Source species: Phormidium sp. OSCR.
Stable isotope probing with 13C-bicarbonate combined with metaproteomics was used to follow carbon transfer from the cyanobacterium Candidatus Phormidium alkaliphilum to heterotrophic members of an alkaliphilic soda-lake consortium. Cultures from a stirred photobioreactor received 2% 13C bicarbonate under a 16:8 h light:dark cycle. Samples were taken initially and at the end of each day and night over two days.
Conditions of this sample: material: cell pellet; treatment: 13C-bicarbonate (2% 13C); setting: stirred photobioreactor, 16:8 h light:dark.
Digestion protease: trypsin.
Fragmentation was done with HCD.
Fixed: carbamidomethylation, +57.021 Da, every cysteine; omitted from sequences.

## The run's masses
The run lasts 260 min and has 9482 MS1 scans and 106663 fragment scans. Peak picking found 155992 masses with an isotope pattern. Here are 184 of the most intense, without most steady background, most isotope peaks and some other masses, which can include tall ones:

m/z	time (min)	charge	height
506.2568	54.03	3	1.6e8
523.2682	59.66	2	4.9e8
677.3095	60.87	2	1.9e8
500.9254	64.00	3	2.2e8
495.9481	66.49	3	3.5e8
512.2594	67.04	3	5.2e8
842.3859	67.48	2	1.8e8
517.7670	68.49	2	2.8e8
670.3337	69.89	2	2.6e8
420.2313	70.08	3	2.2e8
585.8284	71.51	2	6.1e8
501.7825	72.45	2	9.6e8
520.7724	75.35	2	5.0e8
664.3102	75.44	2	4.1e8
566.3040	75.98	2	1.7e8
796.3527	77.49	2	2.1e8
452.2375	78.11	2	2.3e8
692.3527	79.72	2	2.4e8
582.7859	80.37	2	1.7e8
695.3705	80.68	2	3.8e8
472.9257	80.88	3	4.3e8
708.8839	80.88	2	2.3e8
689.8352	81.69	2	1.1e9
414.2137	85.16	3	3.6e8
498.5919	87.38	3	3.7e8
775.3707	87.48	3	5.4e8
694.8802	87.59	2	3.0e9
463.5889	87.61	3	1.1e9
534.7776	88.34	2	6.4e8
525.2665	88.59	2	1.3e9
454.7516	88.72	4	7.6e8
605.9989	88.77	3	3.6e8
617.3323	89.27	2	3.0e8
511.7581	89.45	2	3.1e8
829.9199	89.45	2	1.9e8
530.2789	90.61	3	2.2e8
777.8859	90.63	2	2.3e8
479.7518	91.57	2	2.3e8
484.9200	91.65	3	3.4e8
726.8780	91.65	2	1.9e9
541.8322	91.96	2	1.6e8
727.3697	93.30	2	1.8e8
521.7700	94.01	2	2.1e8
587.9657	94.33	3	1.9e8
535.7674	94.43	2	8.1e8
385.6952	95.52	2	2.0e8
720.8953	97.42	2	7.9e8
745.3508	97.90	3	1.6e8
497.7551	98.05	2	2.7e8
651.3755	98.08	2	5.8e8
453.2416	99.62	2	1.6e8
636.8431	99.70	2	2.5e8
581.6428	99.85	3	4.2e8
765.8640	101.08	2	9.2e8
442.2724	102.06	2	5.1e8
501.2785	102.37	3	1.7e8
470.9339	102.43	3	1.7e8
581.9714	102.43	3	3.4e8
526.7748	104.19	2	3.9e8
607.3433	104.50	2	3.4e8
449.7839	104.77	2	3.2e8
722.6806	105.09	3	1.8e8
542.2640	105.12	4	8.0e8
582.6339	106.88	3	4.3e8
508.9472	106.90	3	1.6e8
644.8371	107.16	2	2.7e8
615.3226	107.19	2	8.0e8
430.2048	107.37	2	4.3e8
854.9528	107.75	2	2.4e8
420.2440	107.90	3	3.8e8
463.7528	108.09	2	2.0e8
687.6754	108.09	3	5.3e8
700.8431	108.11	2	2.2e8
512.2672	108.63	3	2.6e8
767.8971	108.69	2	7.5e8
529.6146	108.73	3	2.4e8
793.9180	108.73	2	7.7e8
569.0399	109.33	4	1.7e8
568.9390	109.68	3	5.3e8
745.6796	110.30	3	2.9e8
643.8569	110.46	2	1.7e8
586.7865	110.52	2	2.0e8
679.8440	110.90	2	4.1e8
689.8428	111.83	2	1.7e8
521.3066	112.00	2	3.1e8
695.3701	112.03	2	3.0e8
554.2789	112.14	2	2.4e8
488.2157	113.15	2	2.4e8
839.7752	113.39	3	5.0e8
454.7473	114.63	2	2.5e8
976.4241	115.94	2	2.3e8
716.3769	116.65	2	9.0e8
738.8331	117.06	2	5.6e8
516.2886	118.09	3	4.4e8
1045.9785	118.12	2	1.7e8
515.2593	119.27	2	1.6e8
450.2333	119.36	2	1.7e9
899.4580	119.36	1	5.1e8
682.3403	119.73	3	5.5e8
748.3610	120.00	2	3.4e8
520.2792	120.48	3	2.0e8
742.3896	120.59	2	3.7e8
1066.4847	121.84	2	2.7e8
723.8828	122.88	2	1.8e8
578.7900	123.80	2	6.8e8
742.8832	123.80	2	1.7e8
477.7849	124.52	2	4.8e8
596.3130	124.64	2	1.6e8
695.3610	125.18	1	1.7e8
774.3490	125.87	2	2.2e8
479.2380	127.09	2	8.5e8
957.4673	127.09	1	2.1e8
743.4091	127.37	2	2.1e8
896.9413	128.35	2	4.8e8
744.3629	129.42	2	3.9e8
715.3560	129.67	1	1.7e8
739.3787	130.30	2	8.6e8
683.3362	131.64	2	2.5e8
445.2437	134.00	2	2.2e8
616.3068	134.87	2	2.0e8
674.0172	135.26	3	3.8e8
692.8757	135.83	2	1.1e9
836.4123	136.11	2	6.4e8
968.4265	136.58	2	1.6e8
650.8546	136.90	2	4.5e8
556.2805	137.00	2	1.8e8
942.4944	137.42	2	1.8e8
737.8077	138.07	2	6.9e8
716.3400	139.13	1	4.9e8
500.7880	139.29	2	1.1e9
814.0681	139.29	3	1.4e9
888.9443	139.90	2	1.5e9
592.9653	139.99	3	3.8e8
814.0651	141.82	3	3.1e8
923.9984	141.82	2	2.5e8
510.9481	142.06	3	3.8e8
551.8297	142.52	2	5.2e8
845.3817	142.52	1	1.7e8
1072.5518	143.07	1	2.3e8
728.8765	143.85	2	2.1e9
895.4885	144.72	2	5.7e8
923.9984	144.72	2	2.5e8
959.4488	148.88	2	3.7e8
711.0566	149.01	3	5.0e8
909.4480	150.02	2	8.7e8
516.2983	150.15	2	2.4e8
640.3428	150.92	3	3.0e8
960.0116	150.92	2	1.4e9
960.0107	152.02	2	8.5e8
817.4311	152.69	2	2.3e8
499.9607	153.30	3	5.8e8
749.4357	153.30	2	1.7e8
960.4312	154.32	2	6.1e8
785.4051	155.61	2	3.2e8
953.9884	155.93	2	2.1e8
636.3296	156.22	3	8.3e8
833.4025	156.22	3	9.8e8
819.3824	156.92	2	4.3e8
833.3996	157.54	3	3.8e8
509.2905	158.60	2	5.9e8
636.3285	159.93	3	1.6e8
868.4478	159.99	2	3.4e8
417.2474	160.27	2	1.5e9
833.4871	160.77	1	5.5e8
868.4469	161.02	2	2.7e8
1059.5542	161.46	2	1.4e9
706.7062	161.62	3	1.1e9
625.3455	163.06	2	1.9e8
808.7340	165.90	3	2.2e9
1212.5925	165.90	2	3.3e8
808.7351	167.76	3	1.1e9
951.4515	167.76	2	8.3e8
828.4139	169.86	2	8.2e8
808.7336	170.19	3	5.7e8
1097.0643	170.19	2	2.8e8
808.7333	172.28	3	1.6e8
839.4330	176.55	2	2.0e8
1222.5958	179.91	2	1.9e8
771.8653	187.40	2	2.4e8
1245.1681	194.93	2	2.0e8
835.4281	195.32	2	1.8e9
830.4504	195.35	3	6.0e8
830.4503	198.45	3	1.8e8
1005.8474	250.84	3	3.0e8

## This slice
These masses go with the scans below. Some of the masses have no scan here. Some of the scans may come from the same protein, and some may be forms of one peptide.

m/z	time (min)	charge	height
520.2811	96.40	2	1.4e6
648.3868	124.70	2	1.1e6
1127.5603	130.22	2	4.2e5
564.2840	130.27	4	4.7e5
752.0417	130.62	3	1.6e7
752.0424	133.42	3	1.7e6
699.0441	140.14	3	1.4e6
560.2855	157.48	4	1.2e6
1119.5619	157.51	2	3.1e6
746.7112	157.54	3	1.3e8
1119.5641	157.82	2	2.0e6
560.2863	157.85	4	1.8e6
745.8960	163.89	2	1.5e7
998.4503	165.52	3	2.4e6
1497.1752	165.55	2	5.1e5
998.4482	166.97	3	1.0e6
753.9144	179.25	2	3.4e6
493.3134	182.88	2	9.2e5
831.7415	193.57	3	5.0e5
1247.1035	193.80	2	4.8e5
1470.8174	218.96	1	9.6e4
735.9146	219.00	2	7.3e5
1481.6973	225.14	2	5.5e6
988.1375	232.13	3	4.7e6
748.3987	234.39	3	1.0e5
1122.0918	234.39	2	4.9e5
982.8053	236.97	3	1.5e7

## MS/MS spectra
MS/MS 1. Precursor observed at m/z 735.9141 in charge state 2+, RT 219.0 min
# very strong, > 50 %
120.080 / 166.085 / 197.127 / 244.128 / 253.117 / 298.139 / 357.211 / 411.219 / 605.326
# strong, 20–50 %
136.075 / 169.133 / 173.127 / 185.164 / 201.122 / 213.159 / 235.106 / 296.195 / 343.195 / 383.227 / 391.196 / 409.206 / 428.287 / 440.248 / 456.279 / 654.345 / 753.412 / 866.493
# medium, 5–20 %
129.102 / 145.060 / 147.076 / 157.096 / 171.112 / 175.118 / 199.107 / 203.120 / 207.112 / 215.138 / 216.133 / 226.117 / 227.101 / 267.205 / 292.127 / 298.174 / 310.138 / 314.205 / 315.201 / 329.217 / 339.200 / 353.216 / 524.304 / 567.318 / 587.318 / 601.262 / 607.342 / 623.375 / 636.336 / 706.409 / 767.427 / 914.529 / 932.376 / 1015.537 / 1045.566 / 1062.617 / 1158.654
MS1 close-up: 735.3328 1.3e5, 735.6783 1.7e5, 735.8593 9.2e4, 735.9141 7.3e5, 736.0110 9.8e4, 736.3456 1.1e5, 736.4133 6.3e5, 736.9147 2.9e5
Fragment ions: 166.085 y1, 253.117 y2, 310.138 y3, 409.206 y4, 605.326 y6, 1015.537 y10, 213.159 b2, 357.211 b4, 456.279 b5, 753.412 b8, 866.493 b9, 1062.617 b11, 235.106 y2-H2O, 292.127 y3-H2O, 391.196 y4-H2O, 587.318 y6-H2O, 339.200 b4-H2O, 185.164 a2, 329.217 a4, 428.287 a5, 129.102 internal GV-CO, 145.060 internal SG, 157.096 internal GV, 169.133 internal VP-CO, 197.127 internal VP, 199.107 internal PE-CO, 226.117 internal VSG-H2O, 227.101 internal PE, 244.128 internal VSG, 296.195 internal PVV, 298.139 internal PEA, 343.195 internal VSGV, 353.216 internal PVVG, 411.219 internal PEAI, 440.248 internal PVVGS, 607.342 internal PEAIPV, 120.080 F immonium
Rank 1: IVSGVPEAIPVVGSF
Chance of being right: 99%

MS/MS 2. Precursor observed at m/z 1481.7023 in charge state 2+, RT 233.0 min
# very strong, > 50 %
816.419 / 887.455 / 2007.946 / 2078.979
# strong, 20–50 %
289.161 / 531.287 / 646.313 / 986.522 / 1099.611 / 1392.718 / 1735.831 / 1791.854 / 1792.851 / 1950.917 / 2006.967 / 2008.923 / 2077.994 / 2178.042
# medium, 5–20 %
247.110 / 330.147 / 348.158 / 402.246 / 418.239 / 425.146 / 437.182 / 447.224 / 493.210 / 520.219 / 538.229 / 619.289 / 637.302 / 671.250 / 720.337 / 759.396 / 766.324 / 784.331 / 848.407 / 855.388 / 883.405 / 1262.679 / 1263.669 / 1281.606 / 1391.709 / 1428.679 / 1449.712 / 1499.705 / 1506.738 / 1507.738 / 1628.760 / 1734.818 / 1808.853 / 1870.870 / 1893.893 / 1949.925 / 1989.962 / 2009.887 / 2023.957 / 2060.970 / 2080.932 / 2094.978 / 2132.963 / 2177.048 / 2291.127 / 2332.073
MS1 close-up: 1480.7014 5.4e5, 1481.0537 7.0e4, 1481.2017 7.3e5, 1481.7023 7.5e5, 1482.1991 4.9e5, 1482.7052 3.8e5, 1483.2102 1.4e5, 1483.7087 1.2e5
Fragment ions: 418.239 y4, 848.407 y8, 1281.606 y12, 1428.679 y13, 1499.705 y14, 1628.760 y15, 1870.870 y17, 2132.963 y19, 2332.073 y21, 1449.712 prec-CH4SO++
Rank 1: M[Oxidation]KLELAQFDELEAFSQFASDLDAATR
Chance of being right: 90%

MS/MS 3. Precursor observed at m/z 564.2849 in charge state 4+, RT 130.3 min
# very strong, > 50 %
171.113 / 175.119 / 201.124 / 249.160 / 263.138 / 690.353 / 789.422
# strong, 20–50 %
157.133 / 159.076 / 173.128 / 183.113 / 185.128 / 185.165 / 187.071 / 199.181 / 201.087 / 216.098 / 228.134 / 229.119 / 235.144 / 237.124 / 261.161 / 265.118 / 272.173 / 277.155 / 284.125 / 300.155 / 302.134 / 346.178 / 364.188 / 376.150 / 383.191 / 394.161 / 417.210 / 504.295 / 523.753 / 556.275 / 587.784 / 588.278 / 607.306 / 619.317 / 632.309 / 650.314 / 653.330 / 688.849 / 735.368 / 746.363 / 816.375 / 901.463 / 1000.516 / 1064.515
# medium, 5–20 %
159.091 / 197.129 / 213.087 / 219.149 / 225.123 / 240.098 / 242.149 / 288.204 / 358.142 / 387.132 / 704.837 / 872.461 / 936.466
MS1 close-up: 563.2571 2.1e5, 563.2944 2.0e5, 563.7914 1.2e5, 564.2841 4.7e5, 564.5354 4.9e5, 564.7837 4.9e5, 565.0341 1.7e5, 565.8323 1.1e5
Fragment ions: 175.119 y1, 504.295 y4, 619.317 y5, 690.353 y6, 789.422 y7, 936.466 y8, 1064.515 y9, 653.330 y11++, 688.849 y12++, 746.363 y13++, 607.306 y16+++, 277.155 b2, 364.188 b3, 650.314 b6, 872.461 y8-CH4SO, 1000.516 y9-CH4SO, 523.753 y9-H2O++, 587.784 y10-H2O++, 588.278 y10-NH3++, 346.178 b3-H2O, 417.210 b4-H2O, 632.309 b6-H2O, 249.160 a2, 157.133 internal AL-CO, 159.076 internal SA, 171.113 internal VA, 173.128 internal LS-CO, 183.113 internal LS-H2O, 185.128 internal AL, 187.071 internal DA, 201.124 internal LS, 216.098 internal SQ, 229.119 internal LD, 242.149 internal QL, 300.155 internal LDA
Rank 1: YLSASQLDALQQM[Oxidation]VADSNKR
Chance of being right: 99%

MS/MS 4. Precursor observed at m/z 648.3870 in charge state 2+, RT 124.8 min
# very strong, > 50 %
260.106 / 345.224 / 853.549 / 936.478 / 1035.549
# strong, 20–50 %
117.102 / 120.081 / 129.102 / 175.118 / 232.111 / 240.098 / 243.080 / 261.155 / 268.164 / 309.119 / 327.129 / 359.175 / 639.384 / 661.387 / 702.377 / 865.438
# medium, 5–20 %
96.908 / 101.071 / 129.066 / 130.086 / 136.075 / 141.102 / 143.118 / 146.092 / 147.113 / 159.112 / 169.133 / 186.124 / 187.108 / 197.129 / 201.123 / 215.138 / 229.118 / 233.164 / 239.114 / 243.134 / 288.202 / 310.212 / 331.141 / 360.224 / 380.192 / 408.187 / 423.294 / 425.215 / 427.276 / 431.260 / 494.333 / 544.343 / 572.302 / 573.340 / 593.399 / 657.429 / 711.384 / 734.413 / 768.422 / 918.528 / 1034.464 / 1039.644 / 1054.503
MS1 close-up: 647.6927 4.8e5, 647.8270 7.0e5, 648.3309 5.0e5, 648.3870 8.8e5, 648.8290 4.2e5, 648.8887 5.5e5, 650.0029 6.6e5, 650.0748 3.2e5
Fragment ions: 147.113 y1, 261.155 y2, 360.224 y3, 431.260 y4, 544.343 y5, 657.429 y6, 853.549 y8, 427.276 y8++, 1039.644 y10, 129.102 y1-H2O, 130.086 y1-NH3, 239.114 b2-H2O, 240.098 b2-NH3, 327.129 b3-NH3, 425.215 b4-H2O, 734.413 b7-H2O, 918.528 b9-H2O, 101.071 a1, 639.384 prec-H2O++, 310.212 internal PVL, 423.294 internal PVLL, 494.333 internal PVLLA, 593.399 internal PVLLAV
Rank 1: QQSVPVLLAVNK
Chance of being right: 99%
Protein: GTPase Der (der, A0A1U7J1K5, Phormidium tenue)

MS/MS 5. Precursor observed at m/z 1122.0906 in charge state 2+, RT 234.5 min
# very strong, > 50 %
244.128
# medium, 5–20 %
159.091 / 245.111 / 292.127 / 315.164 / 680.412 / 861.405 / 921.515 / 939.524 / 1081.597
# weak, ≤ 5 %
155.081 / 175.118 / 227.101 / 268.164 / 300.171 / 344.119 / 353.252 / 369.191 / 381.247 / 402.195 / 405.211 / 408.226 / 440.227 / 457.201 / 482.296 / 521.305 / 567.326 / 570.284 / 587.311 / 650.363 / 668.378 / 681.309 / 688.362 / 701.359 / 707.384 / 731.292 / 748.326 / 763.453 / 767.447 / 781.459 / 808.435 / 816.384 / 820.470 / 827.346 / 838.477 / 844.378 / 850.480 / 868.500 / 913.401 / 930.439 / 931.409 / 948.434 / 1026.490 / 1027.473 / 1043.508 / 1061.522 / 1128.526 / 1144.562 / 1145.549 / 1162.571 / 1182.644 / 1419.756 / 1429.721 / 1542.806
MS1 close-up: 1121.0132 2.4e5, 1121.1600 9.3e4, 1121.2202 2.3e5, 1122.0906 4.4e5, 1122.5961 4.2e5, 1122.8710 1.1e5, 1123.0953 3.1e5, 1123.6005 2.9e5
Fragment ions: 244.128 y2, 315.164 y3, 402.195 y4, 701.359 y6, 1081.597 y10, 1182.644 y11, 292.127 b2, 405.211 b3, 748.326 b6, 861.405 b7, 948.434 b8, 1061.522 b9, 1162.571 b10, 1429.721 b13, 1542.806 b14, 227.101 y2-NH3, 731.292 b6-NH3, 844.378 b7-NH3, 931.409 b8-NH3, 1043.508 b9-H2O, 1144.562 b10-H2O, 1145.549 b10-NH3, 155.081 internal PG, 268.164 internal PGL, 300.171 internal IW, 344.119 internal NDN, 381.247 internal PGLI, 457.201 internal LNDN, 567.326 internal PGLIW, 680.412 internal PGLIWL, 159.091 W immonium
Rank 1: YQLNDNISITPGLIWLSAPQ
Chance of being right: 99%

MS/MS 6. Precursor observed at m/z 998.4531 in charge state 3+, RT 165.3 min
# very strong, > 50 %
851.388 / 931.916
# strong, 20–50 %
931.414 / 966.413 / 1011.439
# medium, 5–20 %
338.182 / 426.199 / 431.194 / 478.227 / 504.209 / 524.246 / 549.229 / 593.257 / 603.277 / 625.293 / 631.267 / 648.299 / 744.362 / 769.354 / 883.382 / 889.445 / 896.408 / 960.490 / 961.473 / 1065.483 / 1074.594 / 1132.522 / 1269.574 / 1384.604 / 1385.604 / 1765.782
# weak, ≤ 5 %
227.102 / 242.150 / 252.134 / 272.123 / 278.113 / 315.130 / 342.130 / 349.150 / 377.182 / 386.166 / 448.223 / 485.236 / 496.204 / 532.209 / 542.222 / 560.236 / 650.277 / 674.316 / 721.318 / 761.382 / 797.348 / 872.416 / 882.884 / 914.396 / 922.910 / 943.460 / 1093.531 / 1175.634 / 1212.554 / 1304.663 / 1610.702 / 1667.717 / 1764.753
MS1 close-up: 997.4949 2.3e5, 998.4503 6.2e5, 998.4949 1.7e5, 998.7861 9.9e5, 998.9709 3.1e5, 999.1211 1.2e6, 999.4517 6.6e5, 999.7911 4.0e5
Fragment ions: 338.182 y2, 524.246 y4, 625.293 y5, 851.388 y7, 426.199 y7++, 966.413 y8, 1065.483 y9, 1212.554 y10, 1269.574 y11, 1384.604 y12, 1610.702 y14, 1667.717 y15, 1764.753 y16, 882.884 y16++, 931.414 y17++, 272.123 b3, 386.166 b4, 549.229 b5, 648.299 b6, 761.382 b7, 889.445 b8, 1132.522 b11, 922.910 y17-NH3++, 631.267 b6-NH3, 744.362 b7-NH3, 872.416 b8-NH3, 227.102 internal PE, 242.150 internal LQ, 252.134 internal PPG, 278.113 internal NY, 315.130 internal EAN, 342.130 internal PED, 349.150 internal ANY, 377.182 internal NYV, 478.227 internal PPGPE, 496.204 internal PGPED, 593.257 internal PPGPED, 883.382 y16++ M+1, 931.916 y17++ M+1, 1385.604 y12 M+1
Rank 1: AEANYVLQAGDPPGPEDGFVDPETGEYR
Chance of being right: 99%

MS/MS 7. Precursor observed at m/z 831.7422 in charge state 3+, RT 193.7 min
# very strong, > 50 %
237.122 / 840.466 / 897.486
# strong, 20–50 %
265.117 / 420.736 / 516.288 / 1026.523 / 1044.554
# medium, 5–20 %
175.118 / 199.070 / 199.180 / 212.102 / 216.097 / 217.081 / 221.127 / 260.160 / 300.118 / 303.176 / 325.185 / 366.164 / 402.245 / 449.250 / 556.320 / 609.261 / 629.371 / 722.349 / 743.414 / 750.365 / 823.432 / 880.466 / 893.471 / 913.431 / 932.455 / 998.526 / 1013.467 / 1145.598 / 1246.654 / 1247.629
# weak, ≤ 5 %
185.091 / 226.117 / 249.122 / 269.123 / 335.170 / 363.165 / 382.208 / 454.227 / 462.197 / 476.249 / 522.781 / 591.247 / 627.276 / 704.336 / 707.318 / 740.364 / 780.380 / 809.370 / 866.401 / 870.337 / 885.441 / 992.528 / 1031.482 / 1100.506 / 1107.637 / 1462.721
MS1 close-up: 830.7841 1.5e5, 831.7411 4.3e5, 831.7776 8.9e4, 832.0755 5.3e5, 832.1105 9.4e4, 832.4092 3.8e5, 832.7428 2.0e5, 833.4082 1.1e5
Fragment ions: 175.118 y1, 303.176 y2, 402.245 y3, 516.288 y4, 629.371 y5, 743.414 y6, 840.466 y7, 420.736 y7++, 897.486 y8, 449.250 y8++, 1044.554 y9, 522.781 y9++, 1145.598 y10, 1246.654 y11, 1462.721 y13, 265.117 b2, 366.164 b3, 627.276 b6, 740.364 b7, 1031.482 b10, 823.432 y7-NH3, 880.466 y8-NH3, 462.197 b5-H2O, 609.261 b6-H2O, 722.349 b7-H2O, 866.401 b9-H2O, 1013.467 b10-H2O, 1100.506 b11-H2O, 237.122 a2, 199.070 internal SE-H2O, 212.102 internal PN, 216.097 internal TGG, 217.081 internal SE, 221.127 internal TF-CO, 249.122 internal TF, 269.123 internal GPN, 325.185 internal PNL, 363.165 internal TGGF, 382.208 internal GPNL
Rank 1: TYTGGFLSGFSETTFGPNLNVQR
Chance of being right: 99%

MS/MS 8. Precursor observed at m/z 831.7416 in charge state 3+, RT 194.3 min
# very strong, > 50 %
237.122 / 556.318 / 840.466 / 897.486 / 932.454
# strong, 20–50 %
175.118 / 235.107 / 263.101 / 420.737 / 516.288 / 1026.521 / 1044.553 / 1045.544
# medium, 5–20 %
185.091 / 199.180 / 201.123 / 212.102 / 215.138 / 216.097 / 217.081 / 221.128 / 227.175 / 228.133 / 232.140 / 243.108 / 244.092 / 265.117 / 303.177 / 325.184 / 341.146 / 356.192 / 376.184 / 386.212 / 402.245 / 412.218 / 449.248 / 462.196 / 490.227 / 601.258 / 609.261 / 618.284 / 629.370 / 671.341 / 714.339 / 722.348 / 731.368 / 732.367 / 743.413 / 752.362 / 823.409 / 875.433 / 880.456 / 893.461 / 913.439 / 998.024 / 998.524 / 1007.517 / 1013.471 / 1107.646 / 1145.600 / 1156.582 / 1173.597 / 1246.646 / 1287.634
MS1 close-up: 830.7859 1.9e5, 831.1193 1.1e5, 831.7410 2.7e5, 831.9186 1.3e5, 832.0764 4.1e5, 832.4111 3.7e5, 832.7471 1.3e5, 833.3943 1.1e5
The same precursor as scan 7. Recurring here: scan 7's y6, y7, y7++, y8, y8++, y9, y10 and y11.
Fragment ions: 175.118 y1, 303.177 y2, 402.245 y3, 516.288 y4, 629.370 y5, 743.413 y6, 840.466 y7, 420.737 y7++, 897.486 y8, 449.248 y8++, 1044.553 y9, 1145.600 y10, 1246.646 y11, 265.117 b2, 880.456 y8-NH3, 462.196 b5-H2O, 609.261 b6-H2O, 722.348 b7-H2O, 1013.471 b10-H2O, 237.122 a2, 201.123 internal LS, 212.102 internal PN, 216.097 internal TGG, 217.081 internal SE, 228.133 internal NL, 235.107 internal FS, 325.184 internal PNL
Rank 1: TYTGGFLSGFSETTFGPNLNVQR
Chance of being right: 99%

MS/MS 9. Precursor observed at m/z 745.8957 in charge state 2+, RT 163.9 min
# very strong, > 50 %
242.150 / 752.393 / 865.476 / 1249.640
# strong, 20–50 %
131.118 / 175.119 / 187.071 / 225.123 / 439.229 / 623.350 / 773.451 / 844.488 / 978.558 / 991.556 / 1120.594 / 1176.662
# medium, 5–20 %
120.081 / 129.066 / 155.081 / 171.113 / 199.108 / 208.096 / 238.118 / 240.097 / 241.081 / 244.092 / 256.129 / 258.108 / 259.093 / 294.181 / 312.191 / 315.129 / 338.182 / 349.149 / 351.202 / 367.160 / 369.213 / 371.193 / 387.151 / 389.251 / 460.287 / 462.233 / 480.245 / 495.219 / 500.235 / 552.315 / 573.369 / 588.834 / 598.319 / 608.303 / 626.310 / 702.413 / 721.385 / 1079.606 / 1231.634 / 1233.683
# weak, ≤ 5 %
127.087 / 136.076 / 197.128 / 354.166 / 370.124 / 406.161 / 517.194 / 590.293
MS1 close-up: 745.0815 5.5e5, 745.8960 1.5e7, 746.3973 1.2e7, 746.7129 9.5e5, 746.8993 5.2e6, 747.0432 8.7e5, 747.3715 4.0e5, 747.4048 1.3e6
Fragment ions: 175.119 y1, 338.182 y2, 439.229 y3, 552.315 y4, 623.350 y5, 752.393 y6, 865.476 y7, 978.558 y8, 1079.606 y9, 1176.662 y10, 588.834 y10++, 1233.683 y11, 129.066 b2, 258.108 b3, 315.129 b4, 626.310 b7, 240.097 b3-H2O, 495.219 b6-H2O, 608.303 b7-H2O, 721.385 b8-H2O, 598.319 a7, 127.087 internal GP-CO, 155.081 internal GP, 171.113 internal PT-CO, 187.071 internal GE, 199.108 internal PT, 238.118 internal GPT-H2O, 244.092 internal GEG, 256.129 internal GPT, 294.181 internal PTL-H2O, 312.191 internal PTL, 369.213 internal GPTL, 136.076 Y immonium
Rank 1: AGEGPTLIEALTYR
Chance of being right: 99%
Protein: Pyruvate dehydrogenase E1 component subunit alpha (pdhA, K9VPA0, Phormidium nigroviride)
Looks chimeric with: LQEEFAAELATLR, 2+, precursor 745.90. Ions: 242.150 b2, 371.193 b3, 389.251 y3, 460.287 y4, 500.235 b4, 573.369 y5, 702.413 y6, 773.451 y7, 844.488 y8, 991.556 y9, 1120.594 y10, 1249.640 y11

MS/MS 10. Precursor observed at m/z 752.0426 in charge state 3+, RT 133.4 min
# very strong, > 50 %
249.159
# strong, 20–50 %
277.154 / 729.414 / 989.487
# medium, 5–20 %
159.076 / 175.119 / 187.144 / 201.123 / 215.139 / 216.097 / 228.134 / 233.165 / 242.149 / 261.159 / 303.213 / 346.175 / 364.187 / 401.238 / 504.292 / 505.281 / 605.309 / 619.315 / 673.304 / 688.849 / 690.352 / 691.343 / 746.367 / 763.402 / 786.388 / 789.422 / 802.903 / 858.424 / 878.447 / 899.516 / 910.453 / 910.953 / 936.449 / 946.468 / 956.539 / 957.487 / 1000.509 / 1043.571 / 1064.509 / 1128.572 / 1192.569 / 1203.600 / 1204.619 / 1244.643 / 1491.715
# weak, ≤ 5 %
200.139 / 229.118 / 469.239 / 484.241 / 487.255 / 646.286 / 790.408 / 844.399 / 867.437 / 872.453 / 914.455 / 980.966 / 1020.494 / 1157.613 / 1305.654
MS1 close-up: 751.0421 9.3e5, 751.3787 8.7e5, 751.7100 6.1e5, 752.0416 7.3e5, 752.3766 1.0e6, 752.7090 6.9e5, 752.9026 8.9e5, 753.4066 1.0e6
Same neutral mass as scan 3, in a different charge state, but 3 min later. Shared peaks include that scan's y4, y5, y6, y7, y8, y9, y12++ and y13++.
Fragment ions: 175.119 y1, 303.213 y2, 504.292 y4, 619.315 y5, 690.352 y6, 789.422 y7, 936.449 y8, 1064.509 y9, 1192.569 y10, 1305.654 y11, 688.849 y12++, 1491.715 y13, 746.367 y13++, 802.903 y14++, 910.453 y16++, 989.487 y18++, 277.154 b2, 364.187 b3, 763.402 b7, 487.255 y4-NH3, 872.453 y8-CH4SO, 1000.509 y9-CH4SO, 1128.572 y10-CH4SO, 858.424 y15-NH3++, 878.447 y16-CH4SO++, 957.487 y18-CH4SO++, 980.966 y18-NH3++, 346.175 b3-H2O, 249.159 a2, 159.076 internal SA, 201.123 internal LS, 216.097 internal SQ, 229.118 internal LD, 242.149 internal QL, 910.953 y16++ M+1
Rank 1: YLSASQLDALQQM[Oxidation]VADSNKR
Chance of being right: 99%

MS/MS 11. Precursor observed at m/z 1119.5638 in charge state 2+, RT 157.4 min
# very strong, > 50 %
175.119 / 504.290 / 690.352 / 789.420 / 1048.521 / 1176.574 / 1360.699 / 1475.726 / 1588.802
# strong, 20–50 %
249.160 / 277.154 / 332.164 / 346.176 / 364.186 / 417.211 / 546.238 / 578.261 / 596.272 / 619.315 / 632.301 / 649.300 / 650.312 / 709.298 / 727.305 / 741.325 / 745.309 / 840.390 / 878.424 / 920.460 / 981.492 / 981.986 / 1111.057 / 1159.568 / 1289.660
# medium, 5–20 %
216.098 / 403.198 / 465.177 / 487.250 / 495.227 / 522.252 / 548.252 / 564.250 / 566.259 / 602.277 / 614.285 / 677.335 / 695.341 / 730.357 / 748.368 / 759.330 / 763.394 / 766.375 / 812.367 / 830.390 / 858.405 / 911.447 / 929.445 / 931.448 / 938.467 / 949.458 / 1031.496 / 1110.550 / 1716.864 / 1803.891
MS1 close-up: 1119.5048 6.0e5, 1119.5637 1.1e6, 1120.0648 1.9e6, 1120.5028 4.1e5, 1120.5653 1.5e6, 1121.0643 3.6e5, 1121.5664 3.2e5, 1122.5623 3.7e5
Relative to scan 10, the neutral mass is about 15.99 Da lighter. Recurring here: that scan's b2, b3, b7, y1, y4, y5, y6 and y7. Moved by the same mass: scan 10's y8 to 920.460, y9 to 1048.521, y10 to 1176.574, y11 to 1289.660, y13 to 1475.726.
Fragment ions: 175.119 y1, 504.290 y4, 619.315 y5, 690.352 y6, 789.420 y7, 920.460 y8, 1048.521 y9, 1176.574 y10, 1289.660 y11, 1360.699 y12, 1475.726 y13, 1588.802 y14, 1716.864 y15, 1803.891 y16, 981.492 y18++, 277.154 b2, 364.186 b3, 522.252 b5, 650.312 b6, 763.394 b7, 878.424 b8, 949.458 b9, 1031.496 y9-NH3, 346.176 b3-H2O, 417.211 b4-H2O, 632.301 b6-H2O, 931.448 b9-H2O, 249.160 a2, 1110.550 prec-H2O++, 1111.057 prec-NH3++, 216.098 internal SQ, 981.986 y18++ M+1
Rank 1: YLSASQLDALQQMVADSNKR
Chance of being right: 99%

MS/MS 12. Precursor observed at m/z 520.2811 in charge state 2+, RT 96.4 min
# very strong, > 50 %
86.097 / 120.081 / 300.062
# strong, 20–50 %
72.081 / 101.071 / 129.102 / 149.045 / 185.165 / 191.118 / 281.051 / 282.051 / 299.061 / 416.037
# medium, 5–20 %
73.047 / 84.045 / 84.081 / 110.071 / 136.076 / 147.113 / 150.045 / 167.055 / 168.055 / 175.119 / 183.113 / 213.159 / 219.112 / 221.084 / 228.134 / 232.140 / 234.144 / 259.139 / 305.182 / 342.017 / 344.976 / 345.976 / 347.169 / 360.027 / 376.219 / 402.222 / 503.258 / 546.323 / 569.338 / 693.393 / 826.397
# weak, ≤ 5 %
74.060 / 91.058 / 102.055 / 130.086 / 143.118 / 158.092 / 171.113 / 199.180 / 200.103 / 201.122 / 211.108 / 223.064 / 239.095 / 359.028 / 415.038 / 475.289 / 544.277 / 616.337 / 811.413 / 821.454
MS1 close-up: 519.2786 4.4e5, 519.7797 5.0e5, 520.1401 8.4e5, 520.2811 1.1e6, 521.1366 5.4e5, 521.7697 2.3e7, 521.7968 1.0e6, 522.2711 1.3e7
Fragment ions: 147.113 y1, 234.144 y2, 305.182 y3, 376.219 y4, 475.289 y5, 546.323 y6, 693.393 y7, 821.454 y8, 219.112 b2, 347.169 b3, 129.102 y1-H2O, 130.086 y1-NH3, 402.222 y8-H2O++, 191.118 a2, 72.081 V immonium, 84.045 Q-NH3 immonium, 84.081 K-NH3 immonium, 101.071 Q immonium, 120.081 F immonium
Rank 1: FAQFAVAASK
Chance of being right: 99%

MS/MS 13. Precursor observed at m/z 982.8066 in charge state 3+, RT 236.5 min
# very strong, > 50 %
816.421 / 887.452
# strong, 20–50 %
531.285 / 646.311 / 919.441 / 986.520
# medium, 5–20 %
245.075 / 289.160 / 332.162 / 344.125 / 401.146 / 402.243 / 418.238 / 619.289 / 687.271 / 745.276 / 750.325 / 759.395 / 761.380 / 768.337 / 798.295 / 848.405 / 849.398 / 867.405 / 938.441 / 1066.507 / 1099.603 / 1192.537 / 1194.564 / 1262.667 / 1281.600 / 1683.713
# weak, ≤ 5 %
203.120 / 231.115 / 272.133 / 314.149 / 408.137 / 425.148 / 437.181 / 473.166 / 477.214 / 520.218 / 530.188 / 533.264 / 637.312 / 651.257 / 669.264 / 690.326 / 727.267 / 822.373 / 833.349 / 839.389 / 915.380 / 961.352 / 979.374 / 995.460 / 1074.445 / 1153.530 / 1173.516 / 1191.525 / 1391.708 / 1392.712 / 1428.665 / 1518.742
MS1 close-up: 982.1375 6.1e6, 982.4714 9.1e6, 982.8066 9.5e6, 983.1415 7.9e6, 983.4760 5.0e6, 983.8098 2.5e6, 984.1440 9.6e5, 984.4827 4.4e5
Relative to scan 2, the neutral mass is about 15.99 Da lighter. Recurring here: that scan's y4, y8, y12 and y13.
Fragment ions: 418.238 y4, 533.264 y5, 761.380 y7, 848.405 y8, 919.441 y9, 1066.507 y10, 1194.564 y11, 1281.600 y12, 1428.665 y13, 1518.742 b13
Rank 1: MKLELAQFDELEAFSQFASDLDAATR
Chance of being right: 90%
Looks chimeric with: MVTYCLVAGGTGPMDEYLVAGIDEINR, 3+, precursor 982.14. Ions: 231.115 b2, 289.160 y2, 332.162 b3, 402.243 y3, 531.285 y4, 646.311 y5, 759.395 y6, 768.337 b6, 816.421 y7, 867.405 b7, 887.452 y8, 938.441 b8, 986.520 y9, 995.460 b9, 1099.603 y10, 1153.530 b11, 1262.667 y11, 1391.708 y12

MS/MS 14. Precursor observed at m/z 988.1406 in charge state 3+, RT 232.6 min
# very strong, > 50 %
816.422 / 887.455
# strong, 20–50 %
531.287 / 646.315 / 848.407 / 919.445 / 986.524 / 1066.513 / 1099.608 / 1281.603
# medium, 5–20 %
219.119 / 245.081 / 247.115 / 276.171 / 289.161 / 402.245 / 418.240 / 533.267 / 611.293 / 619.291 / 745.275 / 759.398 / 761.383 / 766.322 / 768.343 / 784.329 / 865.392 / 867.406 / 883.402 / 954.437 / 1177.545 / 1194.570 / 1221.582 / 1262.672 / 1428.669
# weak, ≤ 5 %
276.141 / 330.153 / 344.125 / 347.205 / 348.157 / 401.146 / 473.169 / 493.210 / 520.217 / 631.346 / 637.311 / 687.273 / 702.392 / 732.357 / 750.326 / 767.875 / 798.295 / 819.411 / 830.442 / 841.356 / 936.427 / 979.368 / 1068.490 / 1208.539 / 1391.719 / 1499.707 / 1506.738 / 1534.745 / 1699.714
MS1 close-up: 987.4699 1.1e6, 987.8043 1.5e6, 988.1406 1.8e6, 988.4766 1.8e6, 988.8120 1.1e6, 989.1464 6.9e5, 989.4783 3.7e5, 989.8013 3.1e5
Same neutral mass as scan 2, at another charge and at about the same time. Recurring here: scan 2's y4, y8, y12, y13 and y14.
Fragment ions: 347.205 y3, 418.240 y4, 533.267 y5, 761.383 y7, 848.407 y8, 919.445 y9, 1066.513 y10, 1194.570 y11, 1281.603 y12, 1428.669 y13, 1499.707 y14, 276.141 b2, 631.346 b5, 702.392 b6, 830.442 b7, 1221.582 b10, 611.293 b10++, 732.357 b12++, 1534.745 b13, 767.875 b13++, 1177.545 y11-NH3, 1506.738 a13, 348.157 internal EAF
Rank 1: M[Oxidation]KLELAQFDELEAFSQFASDLDAATR
Chance of being right: 99%

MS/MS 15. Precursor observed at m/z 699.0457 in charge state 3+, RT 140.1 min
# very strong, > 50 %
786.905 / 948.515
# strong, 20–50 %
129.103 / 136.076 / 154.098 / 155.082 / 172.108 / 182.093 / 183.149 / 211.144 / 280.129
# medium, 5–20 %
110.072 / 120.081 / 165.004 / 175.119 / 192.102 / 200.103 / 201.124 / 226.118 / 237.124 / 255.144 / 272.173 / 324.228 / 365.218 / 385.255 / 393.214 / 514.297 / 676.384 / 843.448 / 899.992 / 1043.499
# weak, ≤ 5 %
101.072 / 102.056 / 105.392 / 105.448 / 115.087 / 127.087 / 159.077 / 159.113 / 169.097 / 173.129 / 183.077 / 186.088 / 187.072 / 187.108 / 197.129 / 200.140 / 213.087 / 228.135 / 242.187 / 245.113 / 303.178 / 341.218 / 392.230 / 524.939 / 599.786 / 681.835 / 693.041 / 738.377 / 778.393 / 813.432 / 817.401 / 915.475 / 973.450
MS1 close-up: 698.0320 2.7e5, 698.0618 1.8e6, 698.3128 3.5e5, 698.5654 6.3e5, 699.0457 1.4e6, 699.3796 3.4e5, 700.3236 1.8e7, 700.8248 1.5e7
Fragment ions: 175.119 y1, 272.173 y2, 385.255 y3, 514.297 y4, 817.401 y7, 1043.499 y9, 681.835 y11++, 738.377 y12++, 786.905 y13++, 843.448 y14++, 899.992 y15++, 948.515 y16++, 200.103 b2, 255.144 y2-NH3, 778.393 y13-NH3++, 182.093 b2-H2O, 183.077 b2-NH3, 280.129 b3-NH3, 392.230 b4-H2O, 393.214 b4-NH3, 101.072 a1, 172.108 a2, 693.041 prec-H2O+++, 169.097 internal AP, 183.149 internal PL-CO, 211.144 internal PL, 324.228 internal PLL, 102.056 E immonium, 136.076 Y immonium
Rank 1: QAPLLPLYRPESSEELPR
Chance of being right: 99%

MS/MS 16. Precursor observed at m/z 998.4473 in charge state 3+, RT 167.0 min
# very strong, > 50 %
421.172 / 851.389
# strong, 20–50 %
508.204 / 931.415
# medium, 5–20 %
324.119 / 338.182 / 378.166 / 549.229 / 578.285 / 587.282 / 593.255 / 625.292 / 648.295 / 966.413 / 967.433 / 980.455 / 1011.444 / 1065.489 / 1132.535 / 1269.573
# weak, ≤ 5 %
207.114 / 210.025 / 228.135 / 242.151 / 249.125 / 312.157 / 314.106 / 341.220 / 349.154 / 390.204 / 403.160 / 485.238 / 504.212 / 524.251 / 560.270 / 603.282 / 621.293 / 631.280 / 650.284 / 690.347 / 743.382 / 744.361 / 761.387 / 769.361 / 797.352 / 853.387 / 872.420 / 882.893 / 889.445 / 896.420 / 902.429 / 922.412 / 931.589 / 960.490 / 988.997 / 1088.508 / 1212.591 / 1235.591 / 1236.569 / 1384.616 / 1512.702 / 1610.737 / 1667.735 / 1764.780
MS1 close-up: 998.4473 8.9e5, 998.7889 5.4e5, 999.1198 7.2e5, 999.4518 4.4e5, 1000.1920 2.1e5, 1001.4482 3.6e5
The same precursor as scan 6, but 2 min later. Shared peaks include that scan's y8, y9, y11, y12, y15, y16, y16++ and y17++.
Fragment ions: 338.182 y2, 524.251 y4, 625.292 y5, 851.389 y7, 966.413 y8, 1065.489 y9, 1269.573 y11, 1384.616 y12, 1667.735 y15, 1764.780 y16, 882.893 y16++, 931.415 y17++, 549.229 b5, 648.295 b6, 761.387 b7, 889.445 b8, 960.490 b9, 1132.535 b11, 797.352 y14-NH3++, 922.412 y17-H2O++, 631.280 b6-NH3, 743.382 b7-H2O, 744.361 b7-NH3, 872.420 b8-NH3, 242.151 internal LQ, 312.157 internal VDP, 341.220 internal VLQ, 349.154 internal ANY, 593.255 internal PPGPED
Rank 1: AEANYVLQAGDPPGPEDGFVDPETGEYR
Chance of being right: 90%

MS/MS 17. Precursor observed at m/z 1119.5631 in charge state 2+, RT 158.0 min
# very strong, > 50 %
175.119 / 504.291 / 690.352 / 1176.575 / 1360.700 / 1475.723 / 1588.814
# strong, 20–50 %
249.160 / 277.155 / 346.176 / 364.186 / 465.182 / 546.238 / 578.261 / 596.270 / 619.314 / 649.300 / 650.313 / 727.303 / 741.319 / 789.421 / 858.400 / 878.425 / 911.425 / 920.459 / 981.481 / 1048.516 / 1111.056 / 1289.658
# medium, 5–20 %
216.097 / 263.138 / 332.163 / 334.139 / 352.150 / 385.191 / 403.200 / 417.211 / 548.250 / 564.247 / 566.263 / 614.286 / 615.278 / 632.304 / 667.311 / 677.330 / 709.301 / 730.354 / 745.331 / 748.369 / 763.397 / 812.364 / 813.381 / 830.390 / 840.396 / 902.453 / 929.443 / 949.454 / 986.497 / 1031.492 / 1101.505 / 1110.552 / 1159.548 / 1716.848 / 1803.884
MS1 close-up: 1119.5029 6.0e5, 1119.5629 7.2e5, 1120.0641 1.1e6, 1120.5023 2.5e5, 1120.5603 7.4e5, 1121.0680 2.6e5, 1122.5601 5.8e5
Same precursor as scan 11. Recurring here: that scan's y9, y10, y11, y12, y13, y14, y16 and y18++.
Fragment ions: 175.119 y1, 504.291 y4, 619.314 y5, 690.352 y6, 789.421 y7, 920.459 y8, 1048.516 y9, 1176.575 y10, 1289.658 y11, 1360.700 y12, 1475.723 y13, 1588.814 y14, 1803.884 y16, 902.453 y16++, 981.481 y18++, 277.155 b2, 364.186 b3, 650.313 b6, 763.397 b7, 878.425 b8, 949.454 b9, 1031.492 y9-NH3, 1159.548 y10-NH3, 346.176 b3-H2O, 417.211 b4-H2O, 632.304 b6-H2O, 249.160 a2, 1110.552 prec-H2O++, 1111.056 prec-NH3++, 216.097 internal SQ
Rank 1: YLSASQLDALQQMVADSNKR
Chance of being right: 99%

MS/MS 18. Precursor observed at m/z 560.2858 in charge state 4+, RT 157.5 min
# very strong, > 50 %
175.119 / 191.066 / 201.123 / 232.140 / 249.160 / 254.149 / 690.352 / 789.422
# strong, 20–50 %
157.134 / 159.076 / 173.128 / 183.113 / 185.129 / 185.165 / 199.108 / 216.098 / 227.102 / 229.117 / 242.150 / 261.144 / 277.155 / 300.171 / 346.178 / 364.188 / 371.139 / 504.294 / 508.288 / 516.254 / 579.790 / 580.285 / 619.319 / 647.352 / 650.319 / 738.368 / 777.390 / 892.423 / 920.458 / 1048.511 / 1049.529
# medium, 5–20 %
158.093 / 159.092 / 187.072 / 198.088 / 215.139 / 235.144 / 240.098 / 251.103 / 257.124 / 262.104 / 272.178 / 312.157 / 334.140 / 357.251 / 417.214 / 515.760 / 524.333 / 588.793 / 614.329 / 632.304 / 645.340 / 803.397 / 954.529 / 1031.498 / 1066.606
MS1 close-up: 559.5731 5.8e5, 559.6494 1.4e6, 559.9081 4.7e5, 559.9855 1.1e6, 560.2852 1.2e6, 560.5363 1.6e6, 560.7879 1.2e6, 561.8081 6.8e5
Same neutral mass as scan 11, at another charge and at about the same time. The peaks in common include scan 11's b6, y1, y4, y5, y6, y7, y8 and y9.
Fragment ions: 175.119 y1, 504.294 y4, 619.319 y5, 690.352 y6, 789.422 y7, 920.458 y8, 1048.511 y9, 588.793 y10++, 645.340 y11++, 738.368 y13++, 277.155 b2, 364.188 b3, 650.319 b6, 158.093 y1-NH3, 1031.498 y9-NH3, 515.760 y9-H2O++, 516.254 y9-NH3++, 579.790 y10-H2O++, 580.285 y10-NH3++, 346.178 b3-H2O, 417.214 b4-H2O, 632.304 b6-H2O, 249.160 a2, 157.134 internal AL-CO, 159.076 internal SA, 173.128 internal LS-CO, 183.113 internal LS-H2O, 185.129 internal AL, 187.072 internal DA, 198.088 internal SQ-H2O, 201.123 internal LS, 216.098 internal SQ, 229.117 internal LD, 242.150 internal QL, 257.124 internal QQ
Rank 1: YLSASQLDALQQMVADSNKR
Chance of being right: 99%

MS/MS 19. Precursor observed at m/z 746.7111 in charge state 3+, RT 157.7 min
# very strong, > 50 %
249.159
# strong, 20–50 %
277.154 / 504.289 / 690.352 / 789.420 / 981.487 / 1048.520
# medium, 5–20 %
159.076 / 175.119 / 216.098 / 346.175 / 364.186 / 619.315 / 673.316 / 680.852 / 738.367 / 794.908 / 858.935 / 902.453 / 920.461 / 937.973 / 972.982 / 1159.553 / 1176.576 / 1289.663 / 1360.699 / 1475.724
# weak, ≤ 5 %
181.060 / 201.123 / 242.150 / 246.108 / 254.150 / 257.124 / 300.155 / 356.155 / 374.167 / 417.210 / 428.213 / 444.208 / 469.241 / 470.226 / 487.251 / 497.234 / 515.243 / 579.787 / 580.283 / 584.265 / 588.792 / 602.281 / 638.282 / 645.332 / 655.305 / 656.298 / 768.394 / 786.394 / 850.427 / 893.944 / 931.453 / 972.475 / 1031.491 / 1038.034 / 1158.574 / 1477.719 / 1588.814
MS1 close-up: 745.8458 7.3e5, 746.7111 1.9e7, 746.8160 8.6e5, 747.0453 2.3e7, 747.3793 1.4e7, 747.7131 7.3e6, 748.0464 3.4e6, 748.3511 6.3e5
Same neutral mass as scan 17, in a different charge state and at about the same time. The peaks in common include that scan's y9, y10, y11, y12, y13, y14, y16++ and y18++.
Fragment ions: 175.119 y1, 504.289 y4, 619.315 y5, 690.352 y6, 789.420 y7, 920.461 y8, 1048.520 y9, 1176.576 y10, 588.792 y10++, 1289.663 y11, 645.332 y11++, 1360.699 y12, 680.852 y12++, 1475.724 y13, 738.367 y13++, 1588.814 y14, 794.908 y14++, 858.935 y15++, 902.453 y16++, 937.973 y17++, 981.487 y18++, 1038.034 y19++, 277.154 b2, 364.186 b3, 1031.491 y9-NH3, 1158.574 y10-H2O, 1159.553 y10-NH3, 579.787 y10-H2O++, 580.283 y10-NH3++, 786.394 y14-NH3++, 850.427 y15-NH3++, 893.944 y16-NH3++, 972.475 y18-H2O++, 972.982 y18-NH3++, 346.175 b3-H2O, 417.210 b4-H2O, 931.453 b9-H2O, 249.159 a2, 159.076 internal SA, 201.123 internal LS, 216.098 internal SQ, 242.150 internal QL, 246.108 internal SAS, 257.124 internal QQ, 300.155 internal LDA, 374.167 internal SASQ, 428.213 internal QLDA, 444.208 internal SQLD
Rank 1: YLSASQLDALQQMVADSNKR
Chance of being right: 99%

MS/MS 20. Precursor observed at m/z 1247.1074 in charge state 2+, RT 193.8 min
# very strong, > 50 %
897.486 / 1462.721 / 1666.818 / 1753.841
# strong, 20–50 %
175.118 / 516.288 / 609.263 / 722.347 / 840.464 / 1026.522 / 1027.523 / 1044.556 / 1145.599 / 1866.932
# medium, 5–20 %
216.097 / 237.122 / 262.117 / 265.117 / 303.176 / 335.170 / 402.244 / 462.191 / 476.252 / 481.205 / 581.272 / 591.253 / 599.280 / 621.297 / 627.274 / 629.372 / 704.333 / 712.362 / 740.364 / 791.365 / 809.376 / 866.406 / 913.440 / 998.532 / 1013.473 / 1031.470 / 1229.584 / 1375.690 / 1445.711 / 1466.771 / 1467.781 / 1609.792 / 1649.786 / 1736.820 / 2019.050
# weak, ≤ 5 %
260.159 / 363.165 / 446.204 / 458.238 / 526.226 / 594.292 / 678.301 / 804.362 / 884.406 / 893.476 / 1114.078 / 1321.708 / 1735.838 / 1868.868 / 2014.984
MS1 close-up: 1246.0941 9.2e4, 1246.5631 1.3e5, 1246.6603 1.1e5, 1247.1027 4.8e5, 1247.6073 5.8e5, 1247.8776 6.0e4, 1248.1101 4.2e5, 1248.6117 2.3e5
The same neutral mass as scan 8, at another charge and at about the same time. Shared peaks include that scan's y2, y3, y4, y5, y7, y8, y9 and y10.
Fragment ions: 175.118 y1, 303.176 y2, 402.244 y3, 516.288 y4, 629.372 y5, 840.464 y7, 897.486 y8, 1044.556 y9, 1145.599 y10, 1375.690 y12, 1462.721 y13, 1609.792 y14, 1666.818 y15, 1753.841 y16, 1866.932 y17, 265.117 b2, 627.274 b6, 740.364 b7, 884.406 b9, 1031.470 b10, 1027.523 y9-NH3, 1445.711 y13-NH3, 1649.786 y15-NH3, 1735.838 y16-H2O, 1736.820 y16-NH3, 462.191 b5-H2O, 609.263 b6-H2O, 722.347 b7-H2O, 809.376 b8-H2O, 866.406 b9-H2O, 1013.473 b10-H2O, 237.122 a2, 599.280 a6, 712.362 a7, 216.097 internal TGG, 262.117 internal GGF, 363.165 internal TGGF
Rank 1: TYTGGFLSGFSETTFGPNLNVQR
Chance of being right: 99%

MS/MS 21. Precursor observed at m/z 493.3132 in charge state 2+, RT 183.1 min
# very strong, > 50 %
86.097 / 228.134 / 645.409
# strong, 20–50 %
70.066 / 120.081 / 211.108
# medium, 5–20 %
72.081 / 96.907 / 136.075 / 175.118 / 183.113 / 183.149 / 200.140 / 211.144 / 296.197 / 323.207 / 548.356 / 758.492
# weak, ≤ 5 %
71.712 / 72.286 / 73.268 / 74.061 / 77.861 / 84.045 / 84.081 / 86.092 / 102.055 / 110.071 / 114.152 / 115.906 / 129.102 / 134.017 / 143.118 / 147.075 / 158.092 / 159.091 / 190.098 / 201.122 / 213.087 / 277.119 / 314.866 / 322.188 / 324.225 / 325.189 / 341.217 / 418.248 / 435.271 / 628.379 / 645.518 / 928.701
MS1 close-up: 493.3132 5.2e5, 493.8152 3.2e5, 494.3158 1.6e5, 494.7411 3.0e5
Fragment ions: 175.118 y1, 322.188 y2, 435.271 y3, 548.356 y4, 645.409 y5, 323.207 y5++, 758.492 y6, 228.134 b2, 341.217 b3, 158.092 y1-NH3, 418.248 y3-NH3, 628.379 y5-NH3, 211.108 b2-NH3, 200.140 a2, 183.149 internal LP-CO, 211.144 internal LP, 325.189 internal NLP, 70.066 P immonium, 86.097 L/I immonium, 120.081 F immonium
Rank 1: LNLPLLFR
Chance of being right: 99%

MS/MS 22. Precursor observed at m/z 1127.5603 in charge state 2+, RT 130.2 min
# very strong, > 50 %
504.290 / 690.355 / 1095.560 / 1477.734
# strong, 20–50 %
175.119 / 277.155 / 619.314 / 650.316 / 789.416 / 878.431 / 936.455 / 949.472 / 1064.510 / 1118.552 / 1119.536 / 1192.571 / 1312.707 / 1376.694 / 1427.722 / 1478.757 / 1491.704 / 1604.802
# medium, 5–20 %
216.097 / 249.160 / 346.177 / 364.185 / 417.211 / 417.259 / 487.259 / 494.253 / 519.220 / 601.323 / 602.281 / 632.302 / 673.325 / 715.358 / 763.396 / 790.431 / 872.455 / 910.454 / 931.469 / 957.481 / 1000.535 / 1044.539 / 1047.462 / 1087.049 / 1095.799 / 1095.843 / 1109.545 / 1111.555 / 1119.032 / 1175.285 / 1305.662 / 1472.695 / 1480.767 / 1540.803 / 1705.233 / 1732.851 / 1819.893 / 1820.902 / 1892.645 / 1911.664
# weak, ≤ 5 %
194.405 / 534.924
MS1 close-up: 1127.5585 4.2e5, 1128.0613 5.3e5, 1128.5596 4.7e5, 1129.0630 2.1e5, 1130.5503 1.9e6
Same neutral mass as scan 10, at another charge, but 3 min earlier. Shared peaks include scan 10's y6, y7, y8, y9, y10, y11, y13 and y16++.
Fragment ions: 175.119 y1, 417.259 y3, 504.290 y4, 619.314 y5, 690.355 y6, 789.416 y7, 936.455 y8, 1064.510 y9, 1192.571 y10, 1305.662 y11, 1376.694 y12, 1491.704 y13, 1604.802 y14, 1732.851 y15, 1819.893 y16, 910.454 y16++, 277.155 b2, 364.185 b3, 650.316 b6, 763.396 b7, 878.431 b8, 949.472 b9, 487.259 y4-NH3, 602.281 y5-NH3, 673.325 y6-NH3, 872.455 y8-CH4SO, 1427.722 y13-CH4SO, 1540.803 y14-CH4SO, 346.177 b3-H2O, 417.211 b4-H2O, 632.302 b6-H2O, 931.469 b9-H2O, 1044.539 b10-H2O, 249.160 a2, 1095.560 prec-CH4SO++, 1118.552 prec-H2O++, 1119.032 prec-NH3++, 216.097 internal SQ, 1820.902 y16 M+1
Rank 1: YLSASQLDALQQM[Oxidation]VADSNKR
Chance of being right: 99%

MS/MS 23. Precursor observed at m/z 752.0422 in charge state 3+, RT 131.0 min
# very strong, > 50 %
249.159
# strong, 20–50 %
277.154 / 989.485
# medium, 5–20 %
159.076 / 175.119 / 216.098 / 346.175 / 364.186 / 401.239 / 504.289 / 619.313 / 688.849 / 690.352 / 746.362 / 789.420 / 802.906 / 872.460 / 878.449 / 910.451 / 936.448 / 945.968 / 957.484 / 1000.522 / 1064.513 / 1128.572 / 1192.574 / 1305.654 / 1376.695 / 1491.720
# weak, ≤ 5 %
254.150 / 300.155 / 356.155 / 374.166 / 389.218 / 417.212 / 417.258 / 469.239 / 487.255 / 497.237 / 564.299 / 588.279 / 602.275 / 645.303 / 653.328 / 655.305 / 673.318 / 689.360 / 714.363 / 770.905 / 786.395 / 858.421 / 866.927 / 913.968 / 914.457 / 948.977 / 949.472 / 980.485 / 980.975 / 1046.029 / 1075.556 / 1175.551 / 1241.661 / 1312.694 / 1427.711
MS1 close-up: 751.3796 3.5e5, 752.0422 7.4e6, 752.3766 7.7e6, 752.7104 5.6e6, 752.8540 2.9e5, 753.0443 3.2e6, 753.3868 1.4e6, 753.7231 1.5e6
Same precursor as scan 10, but 2 min earlier. Recurring here: scan 10's y10, y11, y12++, y13, y13++, y14++, y16++ and y18++.
Fragment ions: 175.119 y1, 417.258 y3, 504.289 y4, 619.313 y5, 690.352 y6, 789.420 y7, 936.448 y8, 1064.513 y9, 1192.574 y10, 1305.654 y11, 653.328 y11++, 1376.695 y12, 688.849 y12++, 1491.720 y13, 746.362 y13++, 802.906 y14++, 866.927 y15++, 910.451 y16++, 945.968 y17++, 989.485 y18++, 1046.029 y19++, 277.154 b2, 364.186 b3, 673.318 y6-NH3, 872.460 y8-CH4SO, 1000.522 y9-CH4SO, 1128.572 y10-CH4SO, 1175.551 y10-NH3, 588.279 y10-NH3++, 1241.661 y11-CH4SO, 1312.694 y12-CH4SO, 714.363 y13-CH4SO++, 770.905 y14-CH4SO++, 858.421 y15-NH3++, 878.449 y16-CH4SO++, 913.968 y17-CH4SO++, 957.484 y18-CH4SO++, 980.485 y18-H2O++, 980.975 y18-NH3++, 346.175 b3-H2O, 417.212 b4-H2O, 249.159 a2, 159.076 internal SA, 216.098 internal SQ, 300.155 internal LDA, 374.166 internal SASQ
Rank 1: YLSASQLDALQQM[Oxidation]VADSNKR
Chance of being right: 99%

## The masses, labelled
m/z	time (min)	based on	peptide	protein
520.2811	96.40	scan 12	FAQFAVAASK	-
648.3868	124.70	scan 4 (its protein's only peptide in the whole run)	QQSVPVLLAVNK	der (rests on one peptide)
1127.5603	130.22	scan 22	YLSASQLDALQQM[Oxidation]VADSNKR	-
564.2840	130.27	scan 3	YLSASQLDALQQM[Oxidation]VADSNKR	-
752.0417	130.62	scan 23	YLSASQLDALQQM[Oxidation]VADSNKR	-
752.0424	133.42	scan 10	YLSASQLDALQQM[Oxidation]VADSNKR	-
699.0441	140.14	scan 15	QAPLLPLYRPESSEELPR	-
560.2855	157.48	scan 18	YLSASQLDALQQMVADSNKR	-
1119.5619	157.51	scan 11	YLSASQLDALQQMVADSNKR	-
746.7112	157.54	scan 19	YLSASQLDALQQMVADSNKR	-
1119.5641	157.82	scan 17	YLSASQLDALQQMVADSNKR	-
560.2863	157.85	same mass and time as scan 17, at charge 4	YLSASQLDALQQMVADSNKR	-
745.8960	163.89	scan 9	AGEGPTLIEALTYR	pdhA
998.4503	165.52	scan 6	AEANYVLQAGDPPGPEDGFVDPETGEYR	-
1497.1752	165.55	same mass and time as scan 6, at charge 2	AEANYVLQAGDPPGPEDGFVDPETGEYR	-
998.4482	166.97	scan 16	AEANYVLQAGDPPGPEDGFVDPETGEYR	-
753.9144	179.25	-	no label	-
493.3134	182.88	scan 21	LNLPLLFR	-
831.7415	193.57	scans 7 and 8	TYTGGFLSGFSETTFGPNLNVQR	-
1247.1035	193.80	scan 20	TYTGGFLSGFSETTFGPNLNVQR	-
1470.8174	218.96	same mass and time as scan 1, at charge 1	IVSGVPEAIPVVGSF	-
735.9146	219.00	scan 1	IVSGVPEAIPVVGSF	-
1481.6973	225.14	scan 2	M[Oxidation]KLELAQFDELEAFSQFASDLDAATR	-
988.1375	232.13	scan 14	M[Oxidation]KLELAQFDELEAFSQFASDLDAATR	-
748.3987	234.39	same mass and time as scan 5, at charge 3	YQLNDNISITPGLIWLSAPQ	-
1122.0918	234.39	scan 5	YQLNDNISITPGLIWLSAPQ	-
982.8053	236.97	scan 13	MKLELAQFDELEAFSQFASDLDAATR	-